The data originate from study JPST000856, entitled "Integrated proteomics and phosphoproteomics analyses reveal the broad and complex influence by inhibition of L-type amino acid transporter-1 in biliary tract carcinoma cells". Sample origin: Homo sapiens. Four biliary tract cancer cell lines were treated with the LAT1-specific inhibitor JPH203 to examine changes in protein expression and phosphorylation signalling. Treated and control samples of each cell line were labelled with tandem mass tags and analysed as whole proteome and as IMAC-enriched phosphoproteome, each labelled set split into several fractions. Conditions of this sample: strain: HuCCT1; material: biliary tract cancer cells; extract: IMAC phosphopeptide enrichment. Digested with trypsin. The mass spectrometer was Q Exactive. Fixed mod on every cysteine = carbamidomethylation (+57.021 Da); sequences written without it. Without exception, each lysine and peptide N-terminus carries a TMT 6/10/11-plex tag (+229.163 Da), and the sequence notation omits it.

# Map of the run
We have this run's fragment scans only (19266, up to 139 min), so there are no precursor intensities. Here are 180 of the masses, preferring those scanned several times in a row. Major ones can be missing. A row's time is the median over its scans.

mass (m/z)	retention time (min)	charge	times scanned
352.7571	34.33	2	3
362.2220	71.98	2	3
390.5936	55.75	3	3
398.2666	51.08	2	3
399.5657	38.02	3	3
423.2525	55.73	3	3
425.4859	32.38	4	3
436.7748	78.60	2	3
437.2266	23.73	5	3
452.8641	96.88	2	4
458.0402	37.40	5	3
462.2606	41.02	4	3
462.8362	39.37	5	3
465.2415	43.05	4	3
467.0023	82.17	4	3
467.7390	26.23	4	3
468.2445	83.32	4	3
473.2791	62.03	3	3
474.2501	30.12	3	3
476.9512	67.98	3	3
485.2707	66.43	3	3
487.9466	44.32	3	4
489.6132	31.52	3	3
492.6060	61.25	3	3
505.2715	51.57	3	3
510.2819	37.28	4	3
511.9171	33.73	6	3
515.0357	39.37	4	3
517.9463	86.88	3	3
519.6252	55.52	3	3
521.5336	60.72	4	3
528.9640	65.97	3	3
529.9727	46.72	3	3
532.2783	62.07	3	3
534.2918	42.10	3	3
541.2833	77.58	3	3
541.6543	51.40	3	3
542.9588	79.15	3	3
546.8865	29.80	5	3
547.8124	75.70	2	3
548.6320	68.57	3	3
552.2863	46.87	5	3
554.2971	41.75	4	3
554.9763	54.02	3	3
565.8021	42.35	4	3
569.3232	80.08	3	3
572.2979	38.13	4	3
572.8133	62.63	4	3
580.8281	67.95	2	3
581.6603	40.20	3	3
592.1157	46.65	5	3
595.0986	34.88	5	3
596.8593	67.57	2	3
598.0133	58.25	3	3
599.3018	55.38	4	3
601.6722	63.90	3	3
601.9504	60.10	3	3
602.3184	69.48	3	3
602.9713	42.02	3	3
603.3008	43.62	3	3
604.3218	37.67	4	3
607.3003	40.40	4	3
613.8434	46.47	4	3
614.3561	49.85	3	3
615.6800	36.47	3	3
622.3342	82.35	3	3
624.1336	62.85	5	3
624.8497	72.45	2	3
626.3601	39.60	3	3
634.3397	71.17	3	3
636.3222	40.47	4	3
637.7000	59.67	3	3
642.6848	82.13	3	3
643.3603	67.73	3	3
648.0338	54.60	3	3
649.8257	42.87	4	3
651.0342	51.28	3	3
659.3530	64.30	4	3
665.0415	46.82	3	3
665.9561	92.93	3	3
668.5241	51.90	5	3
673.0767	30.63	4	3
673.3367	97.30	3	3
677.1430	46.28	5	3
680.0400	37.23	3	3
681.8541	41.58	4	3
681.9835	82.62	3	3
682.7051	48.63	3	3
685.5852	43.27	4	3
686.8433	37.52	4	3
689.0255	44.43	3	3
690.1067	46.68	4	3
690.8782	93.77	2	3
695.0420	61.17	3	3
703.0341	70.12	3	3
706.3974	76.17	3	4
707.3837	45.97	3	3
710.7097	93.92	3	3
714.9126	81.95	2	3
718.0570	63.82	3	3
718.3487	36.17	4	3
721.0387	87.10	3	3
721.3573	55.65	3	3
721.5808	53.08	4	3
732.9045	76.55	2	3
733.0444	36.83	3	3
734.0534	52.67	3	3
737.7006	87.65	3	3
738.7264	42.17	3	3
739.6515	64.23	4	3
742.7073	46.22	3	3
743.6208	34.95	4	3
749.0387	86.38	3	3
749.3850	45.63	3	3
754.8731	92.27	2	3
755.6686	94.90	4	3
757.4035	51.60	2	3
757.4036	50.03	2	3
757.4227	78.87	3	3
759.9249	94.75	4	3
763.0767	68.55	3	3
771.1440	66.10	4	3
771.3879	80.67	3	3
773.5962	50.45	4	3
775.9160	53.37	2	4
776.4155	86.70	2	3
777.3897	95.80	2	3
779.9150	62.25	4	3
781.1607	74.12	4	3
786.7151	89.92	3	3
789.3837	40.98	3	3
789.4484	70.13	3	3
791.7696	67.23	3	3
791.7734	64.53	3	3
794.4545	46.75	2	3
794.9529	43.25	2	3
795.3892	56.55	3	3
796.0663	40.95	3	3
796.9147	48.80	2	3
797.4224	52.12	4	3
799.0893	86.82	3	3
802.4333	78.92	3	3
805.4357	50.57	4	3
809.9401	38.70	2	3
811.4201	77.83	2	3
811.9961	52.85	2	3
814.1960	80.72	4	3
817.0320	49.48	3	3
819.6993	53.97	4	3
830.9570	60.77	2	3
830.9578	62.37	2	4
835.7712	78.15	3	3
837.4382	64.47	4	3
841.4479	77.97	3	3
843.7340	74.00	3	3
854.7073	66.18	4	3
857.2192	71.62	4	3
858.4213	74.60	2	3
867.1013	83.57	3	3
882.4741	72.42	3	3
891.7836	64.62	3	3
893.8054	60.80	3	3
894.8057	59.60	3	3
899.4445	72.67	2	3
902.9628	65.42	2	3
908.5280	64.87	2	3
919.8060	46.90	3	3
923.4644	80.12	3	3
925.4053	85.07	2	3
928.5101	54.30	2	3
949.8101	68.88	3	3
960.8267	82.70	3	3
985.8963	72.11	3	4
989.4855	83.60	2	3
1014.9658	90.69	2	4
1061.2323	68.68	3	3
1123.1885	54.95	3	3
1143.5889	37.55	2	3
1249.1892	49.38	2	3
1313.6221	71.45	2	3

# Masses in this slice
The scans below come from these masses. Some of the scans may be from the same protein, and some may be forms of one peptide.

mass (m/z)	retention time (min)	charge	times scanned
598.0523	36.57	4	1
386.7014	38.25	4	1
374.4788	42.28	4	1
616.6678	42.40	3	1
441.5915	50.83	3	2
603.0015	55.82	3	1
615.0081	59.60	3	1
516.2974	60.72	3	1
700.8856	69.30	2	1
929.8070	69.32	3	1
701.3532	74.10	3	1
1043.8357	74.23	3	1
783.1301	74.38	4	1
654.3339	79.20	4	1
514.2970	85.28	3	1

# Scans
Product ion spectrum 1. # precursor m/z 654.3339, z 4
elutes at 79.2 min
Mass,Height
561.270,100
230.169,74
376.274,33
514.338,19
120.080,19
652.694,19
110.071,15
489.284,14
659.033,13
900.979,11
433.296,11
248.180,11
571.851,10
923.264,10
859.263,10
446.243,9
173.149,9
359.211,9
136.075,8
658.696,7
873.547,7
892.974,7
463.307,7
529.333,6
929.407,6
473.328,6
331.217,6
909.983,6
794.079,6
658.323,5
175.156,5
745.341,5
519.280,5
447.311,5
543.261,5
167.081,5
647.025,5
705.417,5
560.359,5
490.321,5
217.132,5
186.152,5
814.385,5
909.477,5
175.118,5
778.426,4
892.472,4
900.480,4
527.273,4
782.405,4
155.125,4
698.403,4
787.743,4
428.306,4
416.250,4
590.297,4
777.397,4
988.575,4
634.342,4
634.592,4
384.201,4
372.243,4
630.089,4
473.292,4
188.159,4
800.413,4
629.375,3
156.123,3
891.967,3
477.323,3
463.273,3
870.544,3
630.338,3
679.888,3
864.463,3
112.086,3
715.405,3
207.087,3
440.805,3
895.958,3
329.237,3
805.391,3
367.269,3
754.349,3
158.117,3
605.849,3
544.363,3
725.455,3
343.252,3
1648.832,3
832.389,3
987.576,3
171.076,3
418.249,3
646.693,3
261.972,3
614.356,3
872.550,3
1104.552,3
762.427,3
Candidates:
1. ESDPFRGS[+79.9663]ATDDFFKK [95%]
Protein: Epidermal growth factor receptor substrate 15-like 1 (EPS15L1, Q9UBC2)
Peak assignments:
112.086 immonium R-NH3
120.080 immonium F
230.169 whole tag
331.217 a1
359.211 b1
367.269 y2^2+
376.274 y1
418.249 a2
440.805 y3^2+
446.243 b2
514.338 y4^2+
543.261 b3-H2O
561.270 b3
571.851 y5^2+
658.323 b4
679.888 y7^2+
715.405 y8^2+
745.341 b12-H3PO4^2+
777.397 a5
778.426 y10-H3PO4^2+
805.391 b5

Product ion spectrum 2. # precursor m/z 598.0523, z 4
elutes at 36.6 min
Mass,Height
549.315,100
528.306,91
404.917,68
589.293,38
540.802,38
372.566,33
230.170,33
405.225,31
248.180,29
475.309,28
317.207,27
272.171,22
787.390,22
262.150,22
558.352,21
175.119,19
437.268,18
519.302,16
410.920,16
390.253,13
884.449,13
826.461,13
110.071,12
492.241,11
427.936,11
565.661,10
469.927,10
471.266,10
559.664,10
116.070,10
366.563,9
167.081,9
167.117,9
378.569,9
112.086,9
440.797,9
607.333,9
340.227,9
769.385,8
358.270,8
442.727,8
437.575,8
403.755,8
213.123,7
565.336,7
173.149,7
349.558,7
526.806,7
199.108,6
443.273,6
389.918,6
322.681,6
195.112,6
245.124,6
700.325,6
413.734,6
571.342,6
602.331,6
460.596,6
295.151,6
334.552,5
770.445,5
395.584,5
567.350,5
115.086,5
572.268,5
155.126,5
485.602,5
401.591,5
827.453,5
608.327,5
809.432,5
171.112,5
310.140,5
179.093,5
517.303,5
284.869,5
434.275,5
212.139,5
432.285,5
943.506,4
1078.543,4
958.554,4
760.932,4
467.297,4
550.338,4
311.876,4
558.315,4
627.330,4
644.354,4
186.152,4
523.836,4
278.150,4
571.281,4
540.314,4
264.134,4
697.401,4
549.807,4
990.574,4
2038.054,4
Candidates:
1. RKHS[+79.9663]PS[+79.9663]PPPPTPTESR [99%]
Protein: SWI/SNF complex subunit SMARCC1 (SMARCC1, Q92922)
Peak assignments:
110.071 immonium H
112.086 immonium R-NH3
175.119 y1
230.170 whole tag
245.124 y2-NH3
262.150 y2
295.151 y5^2+
432.285 b3-NH3^2+
440.797 b3^2+
442.727 y8^2+
475.309 b4-H3PO4^2+
492.241 y4
523.836 b5-H3PO4^2+
571.281 y5-H2O
572.268 y5-NH3
589.293 y5
607.333 b6-H3PO4^2+
769.385 y7-H2O
787.390 y7
884.449 y8
1078.543 y10

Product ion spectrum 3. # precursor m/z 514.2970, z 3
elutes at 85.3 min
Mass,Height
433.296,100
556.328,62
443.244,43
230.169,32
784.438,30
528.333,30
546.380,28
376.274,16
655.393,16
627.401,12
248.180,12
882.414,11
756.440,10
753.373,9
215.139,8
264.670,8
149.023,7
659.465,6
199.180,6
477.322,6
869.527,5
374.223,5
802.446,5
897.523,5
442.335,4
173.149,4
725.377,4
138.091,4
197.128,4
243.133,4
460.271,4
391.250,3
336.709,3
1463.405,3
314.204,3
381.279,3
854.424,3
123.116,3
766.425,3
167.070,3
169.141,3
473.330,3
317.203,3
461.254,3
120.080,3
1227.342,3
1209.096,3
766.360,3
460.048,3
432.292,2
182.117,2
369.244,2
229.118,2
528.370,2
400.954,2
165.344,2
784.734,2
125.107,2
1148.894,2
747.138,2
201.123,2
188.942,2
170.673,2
Candidates:
1. SGLS[+79.9663]DIILGK [98%]
Protein: Epidermal growth factor receptor substrate 15-like 1 (EPS15L1, Q9UBC2)
Peak assignments:
201.123 internal-DI-CO
229.118 internal-DI
230.169 whole tag
317.203 b1
374.223 b2
376.274 y1
433.296 y2
528.370 y3-H2O
546.380 y3
556.328 b4-H3PO4
659.465 y4
784.438 b6-H3PO4
854.424 a6
882.414 b6
897.523 b7-H3PO4

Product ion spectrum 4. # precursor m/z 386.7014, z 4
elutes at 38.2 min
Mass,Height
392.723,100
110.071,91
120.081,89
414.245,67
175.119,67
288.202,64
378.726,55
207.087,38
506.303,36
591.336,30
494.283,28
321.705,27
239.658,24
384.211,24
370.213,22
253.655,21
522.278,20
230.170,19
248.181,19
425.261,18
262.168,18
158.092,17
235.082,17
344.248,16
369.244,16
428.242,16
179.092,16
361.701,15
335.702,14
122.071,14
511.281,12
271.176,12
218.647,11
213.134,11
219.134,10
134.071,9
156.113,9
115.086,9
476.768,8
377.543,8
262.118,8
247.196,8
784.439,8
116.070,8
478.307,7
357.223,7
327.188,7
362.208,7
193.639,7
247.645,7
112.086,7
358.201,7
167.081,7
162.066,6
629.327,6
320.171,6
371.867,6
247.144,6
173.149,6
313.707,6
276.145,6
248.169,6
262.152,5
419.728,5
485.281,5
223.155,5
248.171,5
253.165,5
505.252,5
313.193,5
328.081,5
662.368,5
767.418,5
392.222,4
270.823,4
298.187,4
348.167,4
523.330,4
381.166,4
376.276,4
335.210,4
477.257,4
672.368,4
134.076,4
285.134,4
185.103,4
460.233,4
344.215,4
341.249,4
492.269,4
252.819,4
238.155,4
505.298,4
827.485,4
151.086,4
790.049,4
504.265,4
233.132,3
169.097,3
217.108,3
Candidates:
1. RHFNAPS[+79.9663]HIR [99%]
Protein: Large ribosomal subunit protein uL24 (RPL26, P61254)
Peak assignments:
110.071 immonium H
112.086 immonium R-NH3
120.081 immonium F
158.092 y1-NH3
169.097 internal-AP
175.119 y1
193.639 b1^2+
213.134 y3^2+
230.170 whole tag
247.645 y4-H3PO4^2+
253.165 b2-H2O^2+
253.655 b2-NH3^2+
262.118 internal-FN
262.152 b4^3+
262.168 b2^2+
271.176 y2-NH3
285.134 internal-HF
288.202 y2
327.188 b3-NH3^2+
335.702 b3^2+
362.208 prec-H3PO4^4+
384.211 b4-NH3^2+
392.723 b4^2+
419.728 b5-NH3^2+
425.261 y3
428.242 b5^2+
476.768 b6^2+
494.283 y4-H3PO4
506.303 b2-NH3
511.281 b7-H3PO4^2+
523.330 b2
591.336 y5-H3PO4
662.368 y6-H3PO4
767.418 b4-NH3
784.439 b4

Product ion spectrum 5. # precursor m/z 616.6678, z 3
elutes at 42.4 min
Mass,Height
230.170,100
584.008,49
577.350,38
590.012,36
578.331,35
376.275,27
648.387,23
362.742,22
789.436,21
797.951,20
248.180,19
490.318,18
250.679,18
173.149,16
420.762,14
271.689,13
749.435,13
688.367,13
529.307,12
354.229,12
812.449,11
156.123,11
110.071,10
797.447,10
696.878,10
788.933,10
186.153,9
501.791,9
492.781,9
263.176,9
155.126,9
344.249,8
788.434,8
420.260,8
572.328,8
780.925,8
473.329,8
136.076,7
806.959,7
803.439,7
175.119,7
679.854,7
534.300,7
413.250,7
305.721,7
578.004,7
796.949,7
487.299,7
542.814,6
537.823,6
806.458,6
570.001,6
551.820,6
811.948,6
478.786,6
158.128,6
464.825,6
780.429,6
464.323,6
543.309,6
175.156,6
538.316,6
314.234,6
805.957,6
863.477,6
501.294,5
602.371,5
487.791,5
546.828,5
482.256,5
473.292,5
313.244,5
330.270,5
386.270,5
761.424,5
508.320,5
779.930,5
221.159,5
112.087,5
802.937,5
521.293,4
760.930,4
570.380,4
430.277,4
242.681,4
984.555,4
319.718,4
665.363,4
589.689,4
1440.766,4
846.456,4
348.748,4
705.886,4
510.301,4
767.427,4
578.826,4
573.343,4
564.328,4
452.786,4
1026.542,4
Candidates:
1. RRLS[+79.9663]YNTASNK [99%]
Protein: Large ribosomal subunit protein eL34 (RPL34, P49207)
Peak assignments:
112.087 immonium R-NH3
136.076 immonium Y
230.170 whole tag
263.176 b2-NH3^2+
271.689 b2^2+
319.718 b3-NH3^2+
362.742 b4-H3PO4^2+
376.275 y1
386.270 b1
473.292 y2-NH3
490.318 y2
501.294 b6-H3PO4^2+
551.820 b7-H3PO4^2+
577.350 y3
584.008 prec-H3PO4^3+
648.387 y4
749.435 y5
846.456 y6-NH3
863.477 y6
1026.542 y7

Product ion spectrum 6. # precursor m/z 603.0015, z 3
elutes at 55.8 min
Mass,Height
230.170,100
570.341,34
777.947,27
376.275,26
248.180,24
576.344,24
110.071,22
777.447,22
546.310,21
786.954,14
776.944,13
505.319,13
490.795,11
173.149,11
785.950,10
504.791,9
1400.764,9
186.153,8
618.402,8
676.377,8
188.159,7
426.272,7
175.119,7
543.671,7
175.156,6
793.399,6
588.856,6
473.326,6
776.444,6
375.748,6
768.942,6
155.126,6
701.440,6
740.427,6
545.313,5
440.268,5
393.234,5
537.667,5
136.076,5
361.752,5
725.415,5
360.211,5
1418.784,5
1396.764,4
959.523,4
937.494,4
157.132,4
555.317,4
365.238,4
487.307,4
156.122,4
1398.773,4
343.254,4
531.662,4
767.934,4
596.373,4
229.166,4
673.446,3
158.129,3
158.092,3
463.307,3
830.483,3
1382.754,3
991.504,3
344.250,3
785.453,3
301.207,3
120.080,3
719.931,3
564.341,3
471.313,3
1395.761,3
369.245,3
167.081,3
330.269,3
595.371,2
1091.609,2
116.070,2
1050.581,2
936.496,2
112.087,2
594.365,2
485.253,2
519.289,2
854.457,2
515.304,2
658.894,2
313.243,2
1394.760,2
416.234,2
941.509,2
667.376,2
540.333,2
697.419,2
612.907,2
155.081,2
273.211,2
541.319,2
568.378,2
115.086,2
Candidates:
1. YKEET[+79.9663]IEK [99%]
Protein: Large ribosomal subunit protein uL24 (RPL26, P61254)
Peak assignments:
136.076 immonium Y
230.170 whole tag
365.238 a1
375.748 b2^2+
376.275 y1
393.234 b1
440.268 b3^2+
487.307 y2-H2O
504.791 b4^2+
505.319 y2
546.310 b5-H3PO4^2+
570.341 prec-H3PO4^3+
618.402 y3
658.894 y7-H3PO4^2+
667.376 b7-H3PO4^2+
701.440 y4-H3PO4
830.483 y5-H3PO4
959.523 y6-H3PO4
1091.609 b5-H3PO4

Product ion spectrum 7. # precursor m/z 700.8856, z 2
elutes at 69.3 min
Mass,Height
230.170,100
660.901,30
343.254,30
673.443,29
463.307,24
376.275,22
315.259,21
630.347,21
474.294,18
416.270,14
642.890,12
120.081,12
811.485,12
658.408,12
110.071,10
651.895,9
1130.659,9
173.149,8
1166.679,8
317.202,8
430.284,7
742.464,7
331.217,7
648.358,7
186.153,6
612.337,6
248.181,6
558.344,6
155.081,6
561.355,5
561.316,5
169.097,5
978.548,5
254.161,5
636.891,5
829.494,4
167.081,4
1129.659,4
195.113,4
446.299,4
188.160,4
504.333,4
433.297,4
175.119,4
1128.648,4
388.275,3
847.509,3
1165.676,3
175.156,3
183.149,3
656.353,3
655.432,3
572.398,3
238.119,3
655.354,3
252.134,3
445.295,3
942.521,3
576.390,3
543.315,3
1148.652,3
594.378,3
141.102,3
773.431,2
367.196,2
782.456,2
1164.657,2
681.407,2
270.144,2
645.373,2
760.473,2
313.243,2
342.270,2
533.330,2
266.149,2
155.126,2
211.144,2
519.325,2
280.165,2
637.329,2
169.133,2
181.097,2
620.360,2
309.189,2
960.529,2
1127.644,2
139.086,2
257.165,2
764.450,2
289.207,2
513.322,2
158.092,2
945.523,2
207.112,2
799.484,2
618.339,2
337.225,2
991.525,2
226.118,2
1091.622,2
Candidates:
1. IMSS[+79.9663]PLSK [95%]
2. IMS[+79.9663]SPLSK [5%]
Too few site-determining ions to place the modification firmly.
Protein: Large ribosomal subunit protein uL24 (RPL26, P61254) (or a close relative)
Peak assignments for the leading candidate:
230.170 whole tag
315.259 a1
337.225 y4^2+
343.254 b1
376.275 y1
445.295 y2-H2O
446.299 a2
463.307 y2
474.294 b2
533.330 a3
543.315 b3-H2O
576.390 y3
630.347 b4-H3PO4
651.895 prec-H3PO4^2+
655.432 y4-H2O
673.443 y4
742.464 y5-H3PO4
829.494 y6-H3PO4
960.529 y7-H3PO4

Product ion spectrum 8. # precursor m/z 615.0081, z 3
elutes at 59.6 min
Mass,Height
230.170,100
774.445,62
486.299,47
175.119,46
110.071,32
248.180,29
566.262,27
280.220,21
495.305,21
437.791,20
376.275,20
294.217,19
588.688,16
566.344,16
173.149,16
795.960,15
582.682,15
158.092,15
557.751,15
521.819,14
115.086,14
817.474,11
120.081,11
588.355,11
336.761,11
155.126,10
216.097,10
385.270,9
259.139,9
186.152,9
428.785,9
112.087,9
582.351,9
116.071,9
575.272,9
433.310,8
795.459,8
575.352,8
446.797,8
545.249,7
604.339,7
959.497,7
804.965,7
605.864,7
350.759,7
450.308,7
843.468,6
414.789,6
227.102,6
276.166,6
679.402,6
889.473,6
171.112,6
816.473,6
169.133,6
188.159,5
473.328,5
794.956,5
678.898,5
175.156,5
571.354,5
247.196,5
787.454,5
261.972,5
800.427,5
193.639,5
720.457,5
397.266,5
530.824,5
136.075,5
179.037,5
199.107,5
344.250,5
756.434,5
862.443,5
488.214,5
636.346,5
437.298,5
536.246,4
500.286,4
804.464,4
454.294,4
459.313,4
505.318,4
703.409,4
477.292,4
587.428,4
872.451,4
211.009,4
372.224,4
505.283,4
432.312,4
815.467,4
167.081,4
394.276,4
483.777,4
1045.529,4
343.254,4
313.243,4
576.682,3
Candidates:
1. KLSS[+79.9663]N[+0.9840]AVSQITR [90%]
Protein: ATP-dependent RNA helicase DDX50 (DDX50, Q9BQ39)
Peak assignments:
112.087 immonium R-NH3
158.092 y1-NH3
175.119 y1
230.170 whole tag
259.139 y2-NH3
276.166 y2
294.217 b1^2+
350.759 b2^2+
372.224 y3-NH3
385.270 b3-H2O^2+
394.276 b3^2+
428.785 b4-H3PO4^2+
486.299 b5-H3PO4^2+
500.286 y4-NH3
521.819 b6-H3PO4^2+
571.354 b7-H3PO4^2+
582.351 prec-H3PO4^3+
582.682 prec-H3PO4^3+ 13C
587.428 b1
604.339 y5
678.898 b9-H3PO4^2+
679.402 b9-H3PO4^2+ 13C
703.409 y6
756.434 y7-H2O
774.445 y7
872.451 y8-NH3
889.473 y8
1045.529 y10-H3PO4

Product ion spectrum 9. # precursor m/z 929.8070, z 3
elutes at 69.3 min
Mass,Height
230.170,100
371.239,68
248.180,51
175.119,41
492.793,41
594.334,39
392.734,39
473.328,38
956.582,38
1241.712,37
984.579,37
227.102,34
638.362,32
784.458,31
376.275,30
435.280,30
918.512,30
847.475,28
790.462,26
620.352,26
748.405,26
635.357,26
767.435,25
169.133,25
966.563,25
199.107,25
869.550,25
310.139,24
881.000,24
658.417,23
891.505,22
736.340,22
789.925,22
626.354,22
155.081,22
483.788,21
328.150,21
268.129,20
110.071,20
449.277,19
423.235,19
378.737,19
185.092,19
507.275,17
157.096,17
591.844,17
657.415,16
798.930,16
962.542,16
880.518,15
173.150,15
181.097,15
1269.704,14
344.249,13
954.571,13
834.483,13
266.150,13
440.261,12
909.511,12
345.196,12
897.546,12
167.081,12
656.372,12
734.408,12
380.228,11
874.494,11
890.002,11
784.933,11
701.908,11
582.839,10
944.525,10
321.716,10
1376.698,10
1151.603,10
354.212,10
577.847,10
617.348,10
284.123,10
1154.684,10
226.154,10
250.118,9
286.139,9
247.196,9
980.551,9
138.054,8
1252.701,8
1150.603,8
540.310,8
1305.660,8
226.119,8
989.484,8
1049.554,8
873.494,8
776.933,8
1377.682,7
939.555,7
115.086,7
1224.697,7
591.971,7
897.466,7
Candidates:
1. RGNLNLSPTSPETMAGPVPTS[+79.9663]PVR [98%]
Protein: Intermembrane lipid transfer protein VPS13B (VPS13B, Q7Z7G8)
Peak assignments:
175.119 y1
226.119 internal-AGP
230.170 whole tag
268.129 internal-SPT-H2O
286.139 internal-SPT
310.139 internal-PET-H2O
328.150 internal-PET
354.212 y3-NH3
371.239 y3
392.734 b5^2+
440.261 y4-H3PO4
449.277 b6^2+
483.788 b7-H2O^2+
492.793 b7^2+
540.310 b3-NH3
582.839 b9-H2O^2+
591.844 b9^2+
626.354 b10-H2O^2+
635.357 b10^2+
638.362 y6-H3PO4
736.340 y6
748.405 b12^2+
767.435 b5-NH3
784.458 b5
789.925 b13-H2O^2+
798.930 b13^2+
834.483 y8-H3PO4
869.550 a6
880.518 b6-NH3
891.505 y9-H3PO4
897.546 b6
956.582 a7
962.542 y10-H3PO4
966.563 b7-H2O
984.579 b7
989.484 y9
1241.712 a10
1269.704 b10

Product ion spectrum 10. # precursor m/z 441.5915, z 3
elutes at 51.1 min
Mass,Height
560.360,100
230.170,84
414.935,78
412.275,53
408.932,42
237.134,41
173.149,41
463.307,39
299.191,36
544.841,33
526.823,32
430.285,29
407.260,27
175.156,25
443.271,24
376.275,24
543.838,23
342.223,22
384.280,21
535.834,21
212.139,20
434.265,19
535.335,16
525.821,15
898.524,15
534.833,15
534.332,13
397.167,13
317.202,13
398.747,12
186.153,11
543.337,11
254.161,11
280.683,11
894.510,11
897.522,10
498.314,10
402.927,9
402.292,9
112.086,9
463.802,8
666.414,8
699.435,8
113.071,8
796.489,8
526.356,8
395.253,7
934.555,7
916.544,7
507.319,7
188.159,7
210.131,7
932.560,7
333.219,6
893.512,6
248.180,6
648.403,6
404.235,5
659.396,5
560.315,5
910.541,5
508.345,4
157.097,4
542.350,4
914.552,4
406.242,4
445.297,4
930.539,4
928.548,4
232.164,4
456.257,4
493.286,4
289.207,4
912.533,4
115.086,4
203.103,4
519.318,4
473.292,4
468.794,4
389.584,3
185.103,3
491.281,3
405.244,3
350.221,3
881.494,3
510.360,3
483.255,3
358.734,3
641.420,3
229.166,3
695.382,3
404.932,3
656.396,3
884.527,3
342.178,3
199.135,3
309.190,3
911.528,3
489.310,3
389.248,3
Candidates:
1. S[+79.9663]LPRPSK [50%]
2. S[+79.9663]IPRPSK [50%]
These differ only by I and L, which have the same mass.
Protein: Neuron navigator 3 (NAV3, Q8IVL0) (or a close relative)
Peak assignments for the leading candidate:
112.086 immonium R-NH3
230.170 whole tag
280.683 y3^2+
333.219 b4-H3PO4^2+
350.221 y4-NH3^2+
358.734 y4^2+
376.275 y1
397.167 b1
398.747 y5-NH3^2+
407.260 y5^2+
408.932 prec-H3PO4^3+
412.275 b2-H3PO4
445.297 y2-H2O
463.307 y2
463.802 y6^2+
542.350 y3-H2O
543.337 y3-NH3
560.360 y3
699.435 y4-NH3
796.489 y5-NH3

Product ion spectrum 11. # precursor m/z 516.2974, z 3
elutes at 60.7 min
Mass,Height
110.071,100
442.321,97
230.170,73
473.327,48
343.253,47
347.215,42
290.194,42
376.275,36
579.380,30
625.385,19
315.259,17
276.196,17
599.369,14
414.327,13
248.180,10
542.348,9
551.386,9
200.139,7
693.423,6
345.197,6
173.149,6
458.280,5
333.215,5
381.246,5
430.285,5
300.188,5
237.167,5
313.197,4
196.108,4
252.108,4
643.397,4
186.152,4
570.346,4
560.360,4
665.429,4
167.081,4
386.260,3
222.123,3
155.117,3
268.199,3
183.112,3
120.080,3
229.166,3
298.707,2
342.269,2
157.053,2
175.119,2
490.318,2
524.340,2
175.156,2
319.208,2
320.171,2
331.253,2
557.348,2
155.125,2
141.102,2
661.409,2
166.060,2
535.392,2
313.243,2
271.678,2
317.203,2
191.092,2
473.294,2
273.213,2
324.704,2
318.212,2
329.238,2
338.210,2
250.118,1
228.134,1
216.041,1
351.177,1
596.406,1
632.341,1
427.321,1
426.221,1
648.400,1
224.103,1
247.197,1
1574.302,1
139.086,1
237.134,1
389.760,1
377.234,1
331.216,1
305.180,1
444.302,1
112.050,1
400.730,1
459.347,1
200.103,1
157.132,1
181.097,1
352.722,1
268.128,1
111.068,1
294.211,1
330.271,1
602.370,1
Candidates:
1. LVHNLT[+79.9663]SPK [65%]
2. LVHNLTS[+79.9663]PK [30%]
Too few site-determining ions to place the modification firmly.
Protein: Intermembrane lipid transfer protein VPS13B (VPS13B, Q7Z7G8)
Peak assignments for the leading candidate:
110.071 immonium H
200.139 internal-NL-CO
228.134 internal-NL
230.170 whole tag
237.134 internal-VH
237.167 y2^2+
252.108 internal-HN
271.678 y3-H2O^2+
290.194 b3^2+
315.259 a1
338.210 b4-H2O^2+
343.253 b1
347.215 b4^2+
351.177 internal-VHN
376.275 y1
414.327 a2
442.321 b2
473.327 y2
542.348 y3-H2O
551.386 a3
560.360 y3
579.380 b3
643.397 y4-H3PO4
665.429 a4
693.423 b4

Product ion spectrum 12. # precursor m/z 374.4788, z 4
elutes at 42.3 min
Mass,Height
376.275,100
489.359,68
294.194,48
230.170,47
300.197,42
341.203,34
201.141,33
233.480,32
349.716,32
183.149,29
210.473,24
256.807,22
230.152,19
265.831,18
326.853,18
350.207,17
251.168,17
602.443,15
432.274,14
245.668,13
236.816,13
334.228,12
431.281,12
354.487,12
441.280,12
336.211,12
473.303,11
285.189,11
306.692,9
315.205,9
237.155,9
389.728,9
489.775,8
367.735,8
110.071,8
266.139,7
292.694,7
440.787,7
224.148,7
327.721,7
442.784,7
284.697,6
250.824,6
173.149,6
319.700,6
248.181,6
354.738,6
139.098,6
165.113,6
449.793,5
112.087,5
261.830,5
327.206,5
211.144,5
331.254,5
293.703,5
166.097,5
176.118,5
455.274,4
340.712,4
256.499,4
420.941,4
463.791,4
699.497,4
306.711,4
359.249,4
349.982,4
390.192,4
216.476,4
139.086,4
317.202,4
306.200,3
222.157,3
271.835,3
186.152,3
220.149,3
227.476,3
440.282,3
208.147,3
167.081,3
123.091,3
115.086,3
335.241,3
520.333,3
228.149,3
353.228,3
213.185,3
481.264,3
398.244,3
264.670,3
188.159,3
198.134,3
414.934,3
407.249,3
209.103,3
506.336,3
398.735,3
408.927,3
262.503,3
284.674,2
Candidates:
1. SRRS[+79.9663]PLLK [98%]
Protein: Kinesin-like protein KIF20A (KIF20A, O95235)
Peak assignments:
112.087 immonium R-NH3
210.473 b3^3+
228.149 b2-H2O^2+
230.170 whole tag
237.155 b2^2+
266.139 b4^3+
306.200 b3-H2O^2+
306.692 b3-NH3^2+
315.205 b3^2+
317.202 b1
349.716 b4-H3PO4^2+
349.982 prec-H3PO4^4+
359.249 y1-NH3
376.275 y1
390.192 b4-NH3^2+
398.244 b5-H3PO4^2+
473.303 b2
489.359 y2
602.443 y3
699.497 y4

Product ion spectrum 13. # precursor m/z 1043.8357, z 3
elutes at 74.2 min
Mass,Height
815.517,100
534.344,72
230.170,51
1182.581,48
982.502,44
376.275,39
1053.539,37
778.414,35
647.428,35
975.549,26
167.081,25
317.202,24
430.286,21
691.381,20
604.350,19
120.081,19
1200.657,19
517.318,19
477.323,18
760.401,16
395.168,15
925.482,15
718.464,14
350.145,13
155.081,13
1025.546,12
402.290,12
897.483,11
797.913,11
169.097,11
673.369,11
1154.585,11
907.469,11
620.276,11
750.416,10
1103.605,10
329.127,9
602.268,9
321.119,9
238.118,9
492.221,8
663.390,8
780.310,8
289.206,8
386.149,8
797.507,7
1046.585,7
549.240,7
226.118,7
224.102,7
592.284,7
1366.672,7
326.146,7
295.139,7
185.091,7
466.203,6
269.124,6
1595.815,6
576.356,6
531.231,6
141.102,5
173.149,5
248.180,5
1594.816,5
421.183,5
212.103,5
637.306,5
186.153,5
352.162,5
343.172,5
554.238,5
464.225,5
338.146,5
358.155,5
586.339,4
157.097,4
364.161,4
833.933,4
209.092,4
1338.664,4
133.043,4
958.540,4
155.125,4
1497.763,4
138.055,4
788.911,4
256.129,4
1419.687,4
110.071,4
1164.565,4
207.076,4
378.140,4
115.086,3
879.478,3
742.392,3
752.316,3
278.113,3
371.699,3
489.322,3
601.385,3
Candidates:
1. SISSSSFGAEPSAPGGGGS[+79.9663]PGACPALGTK [99%]
Protein: Reticulon-3 (RTN3, O95197)
Peak assignments:
120.081 immonium F
133.043 immonium C(cam)
141.102 internal-AP-CO
155.081 internal-PG
157.097 internal-PS-CO
167.081 internal-PS-H2O
169.097 internal-AP
185.091 internal-PS
212.103 internal-PGG
226.118 internal-APG
230.170 whole tag
238.118 internal-PSA-H2O
256.129 internal-PSA
269.124 internal-PGGG
289.206 a1
317.202 b1
326.146 internal-PGGGG
329.127 internal-ACP
376.275 y1
386.149 internal-PGAC
402.290 a2
430.286 b2
477.323 y2
489.322 a3
517.318 b3
534.344 y3
554.238 internal-PGACPA
576.356 a4
586.339 b4-H2O
604.350 b4
647.428 y4
663.390 a5
673.369 b5-H2O
691.381 b5
718.464 y5
750.416 a6
760.401 b6-H2O
778.414 b6
797.507 y6-H2O
797.913 y16-H3PO4^2+
815.517 y6
897.483 a7
907.469 b7-H2O
925.482 b7
975.549 y7
982.502 b8
1025.546 a9
1046.585 y8
1053.539 b9
1103.605 y9
1154.585 a10
1164.565 b10-H2O
1182.581 b10
1200.657 y10
1338.664 a12
1366.672 b12
1419.687 b13-H2O
1497.763 y15-H3PO4
1594.816 y16-H3PO4
1595.815 y16-H3PO4 13C

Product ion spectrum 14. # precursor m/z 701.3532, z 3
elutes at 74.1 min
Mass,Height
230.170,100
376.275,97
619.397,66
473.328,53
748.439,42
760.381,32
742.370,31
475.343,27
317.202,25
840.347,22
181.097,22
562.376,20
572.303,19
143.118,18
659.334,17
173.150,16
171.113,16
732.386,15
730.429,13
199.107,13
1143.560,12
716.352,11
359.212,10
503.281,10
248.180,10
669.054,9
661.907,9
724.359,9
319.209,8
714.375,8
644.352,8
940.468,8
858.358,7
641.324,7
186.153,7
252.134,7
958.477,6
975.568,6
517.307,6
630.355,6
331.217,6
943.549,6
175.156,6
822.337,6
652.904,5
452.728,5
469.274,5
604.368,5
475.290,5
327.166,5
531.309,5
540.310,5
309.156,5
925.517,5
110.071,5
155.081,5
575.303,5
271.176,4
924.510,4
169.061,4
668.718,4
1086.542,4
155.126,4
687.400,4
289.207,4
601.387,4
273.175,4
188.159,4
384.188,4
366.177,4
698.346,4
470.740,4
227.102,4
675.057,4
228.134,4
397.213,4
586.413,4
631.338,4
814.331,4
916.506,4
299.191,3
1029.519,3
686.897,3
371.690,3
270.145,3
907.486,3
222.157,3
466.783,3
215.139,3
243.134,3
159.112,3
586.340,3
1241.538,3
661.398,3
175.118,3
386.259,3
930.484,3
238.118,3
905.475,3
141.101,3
Candidates:
1. SWS[+79.9663]STPTAGGIEGSVK [75%]
2. SWSST[+79.9663]PTAGGIEGSVK [5%]
3. SWSS[+79.9663]TPTAGGIEGSVK [5%]
Too few site-determining ions to place the modification firmly.
Protein: CAP-Gly domain-containing linker protein 4 (CLIP4, Q8N3C7)
Peak assignments for the leading candidate:
143.118 internal-GI-CO
171.113 internal-GI
181.097 internal-TP-H2O
199.107 internal-TP
215.139 internal-IE-CO
228.134 internal-GGI
230.170 whole tag
243.134 internal-IE
252.134 internal-PTA-H2O
270.145 internal-PTA
273.175 y3-NH3^2+
289.207 a1
317.202 b1
327.166 internal-PTAG
376.275 y1
384.188 internal-PTAGG
475.290 a2
475.343 y2
503.281 b2
562.376 y3
572.303 b3-H3PO4
601.387 y4-H2O
619.397 y4
659.334 b4-H3PO4
730.429 y5-H2O
748.439 y5
760.381 b5-H3PO4
840.347 b5-H2O
858.358 b5
958.477 b7-H3PO4
975.568 y8
1029.519 b8-H3PO4
1086.542 b9-H3PO4
1143.560 b10-H3PO4
1241.538 b10

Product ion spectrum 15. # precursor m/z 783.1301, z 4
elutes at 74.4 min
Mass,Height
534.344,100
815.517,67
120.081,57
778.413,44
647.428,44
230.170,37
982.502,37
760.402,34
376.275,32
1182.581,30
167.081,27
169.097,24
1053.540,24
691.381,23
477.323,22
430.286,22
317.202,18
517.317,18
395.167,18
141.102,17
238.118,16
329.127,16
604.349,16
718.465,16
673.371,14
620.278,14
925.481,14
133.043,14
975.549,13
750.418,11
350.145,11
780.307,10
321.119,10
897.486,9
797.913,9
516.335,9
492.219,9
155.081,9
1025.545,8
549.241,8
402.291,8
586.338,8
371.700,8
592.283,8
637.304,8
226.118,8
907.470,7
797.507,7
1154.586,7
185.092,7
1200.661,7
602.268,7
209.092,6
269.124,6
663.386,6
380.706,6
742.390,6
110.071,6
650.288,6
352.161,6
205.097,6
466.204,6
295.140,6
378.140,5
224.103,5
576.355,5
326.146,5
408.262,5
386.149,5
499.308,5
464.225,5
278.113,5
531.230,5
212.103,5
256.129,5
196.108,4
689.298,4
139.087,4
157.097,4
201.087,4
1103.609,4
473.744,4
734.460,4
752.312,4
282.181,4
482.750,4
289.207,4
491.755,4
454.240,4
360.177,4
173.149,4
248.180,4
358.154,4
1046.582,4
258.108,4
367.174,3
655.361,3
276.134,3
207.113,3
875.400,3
The same neutral mass as scan 13, in a different charge state and at about the same time. Recurring here: scan 13's y3, y4, y5, y6, y7, y8, y9 and y10.
Candidates:
1. SISSSSFGAEPSAPGGGGS[+79.9663]PGACPALGTK [90%]
2. SISSSSFGAEPS[+79.9663]APGGGGSPGACPALGTK [10%]
Too few site-determining ions to place the modification firmly.
Protein: Reticulon-3 (RTN3, O95197)
Peak assignments for the leading candidate:
120.081 immonium F
133.043 immonium C(cam)
141.102 internal-AP-CO
155.081 internal-PG
157.097 internal-PS-CO
167.081 internal-PS-H2O
169.097 internal-AP
185.092 internal-PS
201.087 internal-AE
205.097 internal-FG
212.103 internal-PGG
226.118 internal-APG
230.170 whole tag
238.118 internal-PSA-H2O
256.129 internal-PSA
258.108 internal-GAE
269.124 internal-PGGG
276.134 internal-FGA
282.181 internal-PAL
289.207 a1
317.202 b1
326.146 internal-PGGGG
329.127 internal-ACP
376.275 y1
386.149 internal-PGAC
402.291 a2
408.262 y6^2+
430.286 b2
477.323 y2
499.308 b3-H2O
516.335 y3-H2O
517.317 b3
534.344 y3
576.355 a4
586.338 b4-H2O
604.349 b4
647.428 y4
663.386 a5
673.371 b5-H2O
691.381 b5
718.465 y5
750.418 a6
760.402 b6-H2O
778.413 b6
797.507 y6-H2O
797.913 y16-H3PO4^2+
815.517 y6
897.486 a7
907.470 b7-H2O
925.481 b7
975.549 y7
982.502 b8
1025.545 a9
1046.582 y8
1053.540 b9
1103.609 y9
1154.586 a10
1182.581 b10
1200.661 y10

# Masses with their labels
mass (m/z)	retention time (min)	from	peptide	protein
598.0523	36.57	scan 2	RKHS[+79.9663]PS[+79.9663]PPPPTPTESR	SMARCC1
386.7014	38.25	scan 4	RHFNAPS[+79.9663]HIR	RPL26
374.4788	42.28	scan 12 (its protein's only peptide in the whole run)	SRRS[+79.9663]PLLK	KIF20A (rests on one peptide)
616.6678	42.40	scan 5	RRLS[+79.9663]YNTASNK	RPL34
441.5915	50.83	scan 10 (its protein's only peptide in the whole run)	S[+79.9663]LPRPSK (I or L uncertain)	NAV3 (or a close relative) (rests on one peptide)
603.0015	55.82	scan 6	YKEET[+79.9663]IEK	RPL26
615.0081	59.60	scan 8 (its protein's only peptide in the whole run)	KLSS[+79.9663]N[+0.9840]AVSQITR	DDX50 (rests on one peptide)
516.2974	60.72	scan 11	LVHNLT[+79.9663]SPK (site uncertain)	VPS13B
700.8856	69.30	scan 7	IMSS[+79.9663]PLSK (site uncertain)	RPL26 (or a close relative)
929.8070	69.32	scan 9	RGNLNLSPTSPETMAGPVPTS[+79.9663]PVR	VPS13B
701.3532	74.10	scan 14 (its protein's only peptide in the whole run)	SWS[+79.9663]STPTAGGIEGSVK (site uncertain)	CLIP4 (rests on one peptide)
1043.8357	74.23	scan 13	SISSSSFGAEPSAPGGGGS[+79.9663]PGACPALGTK	RTN3
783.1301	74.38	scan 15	SISSSSFGAEPSAPGGGGS[+79.9663]PGACPALGTK (site uncertain)	RTN3
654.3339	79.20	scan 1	ESDPFRGS[+79.9663]ATDDFFKK	EPS15L1
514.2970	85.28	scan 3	SGLS[+79.9663]DIILGK	EPS15L1

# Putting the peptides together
- Scans 1 and 3: 2 peptides of Epidermal growth factor receptor substrate 15-like 1 (EPS15L1, Q9UBC2). These scans cover residues 46-55 and 665-680 of its 864 residues.
- Scans 4, 6 and 7: 3 peptides of Large ribosomal subunit protein uL24 (RPL26, P61254). These scans cover residues 17-26, 29-36 and 135-142 of its 145 residues. 1 of the peptides could also come from a close relative.
- Scans 9 and 11: 2 peptides of Intermembrane lipid transfer protein VPS13B (VPS13B, Q7Z7G8). These scans cover residues 1243-1266 and 3046-3054 of its 4022 residues.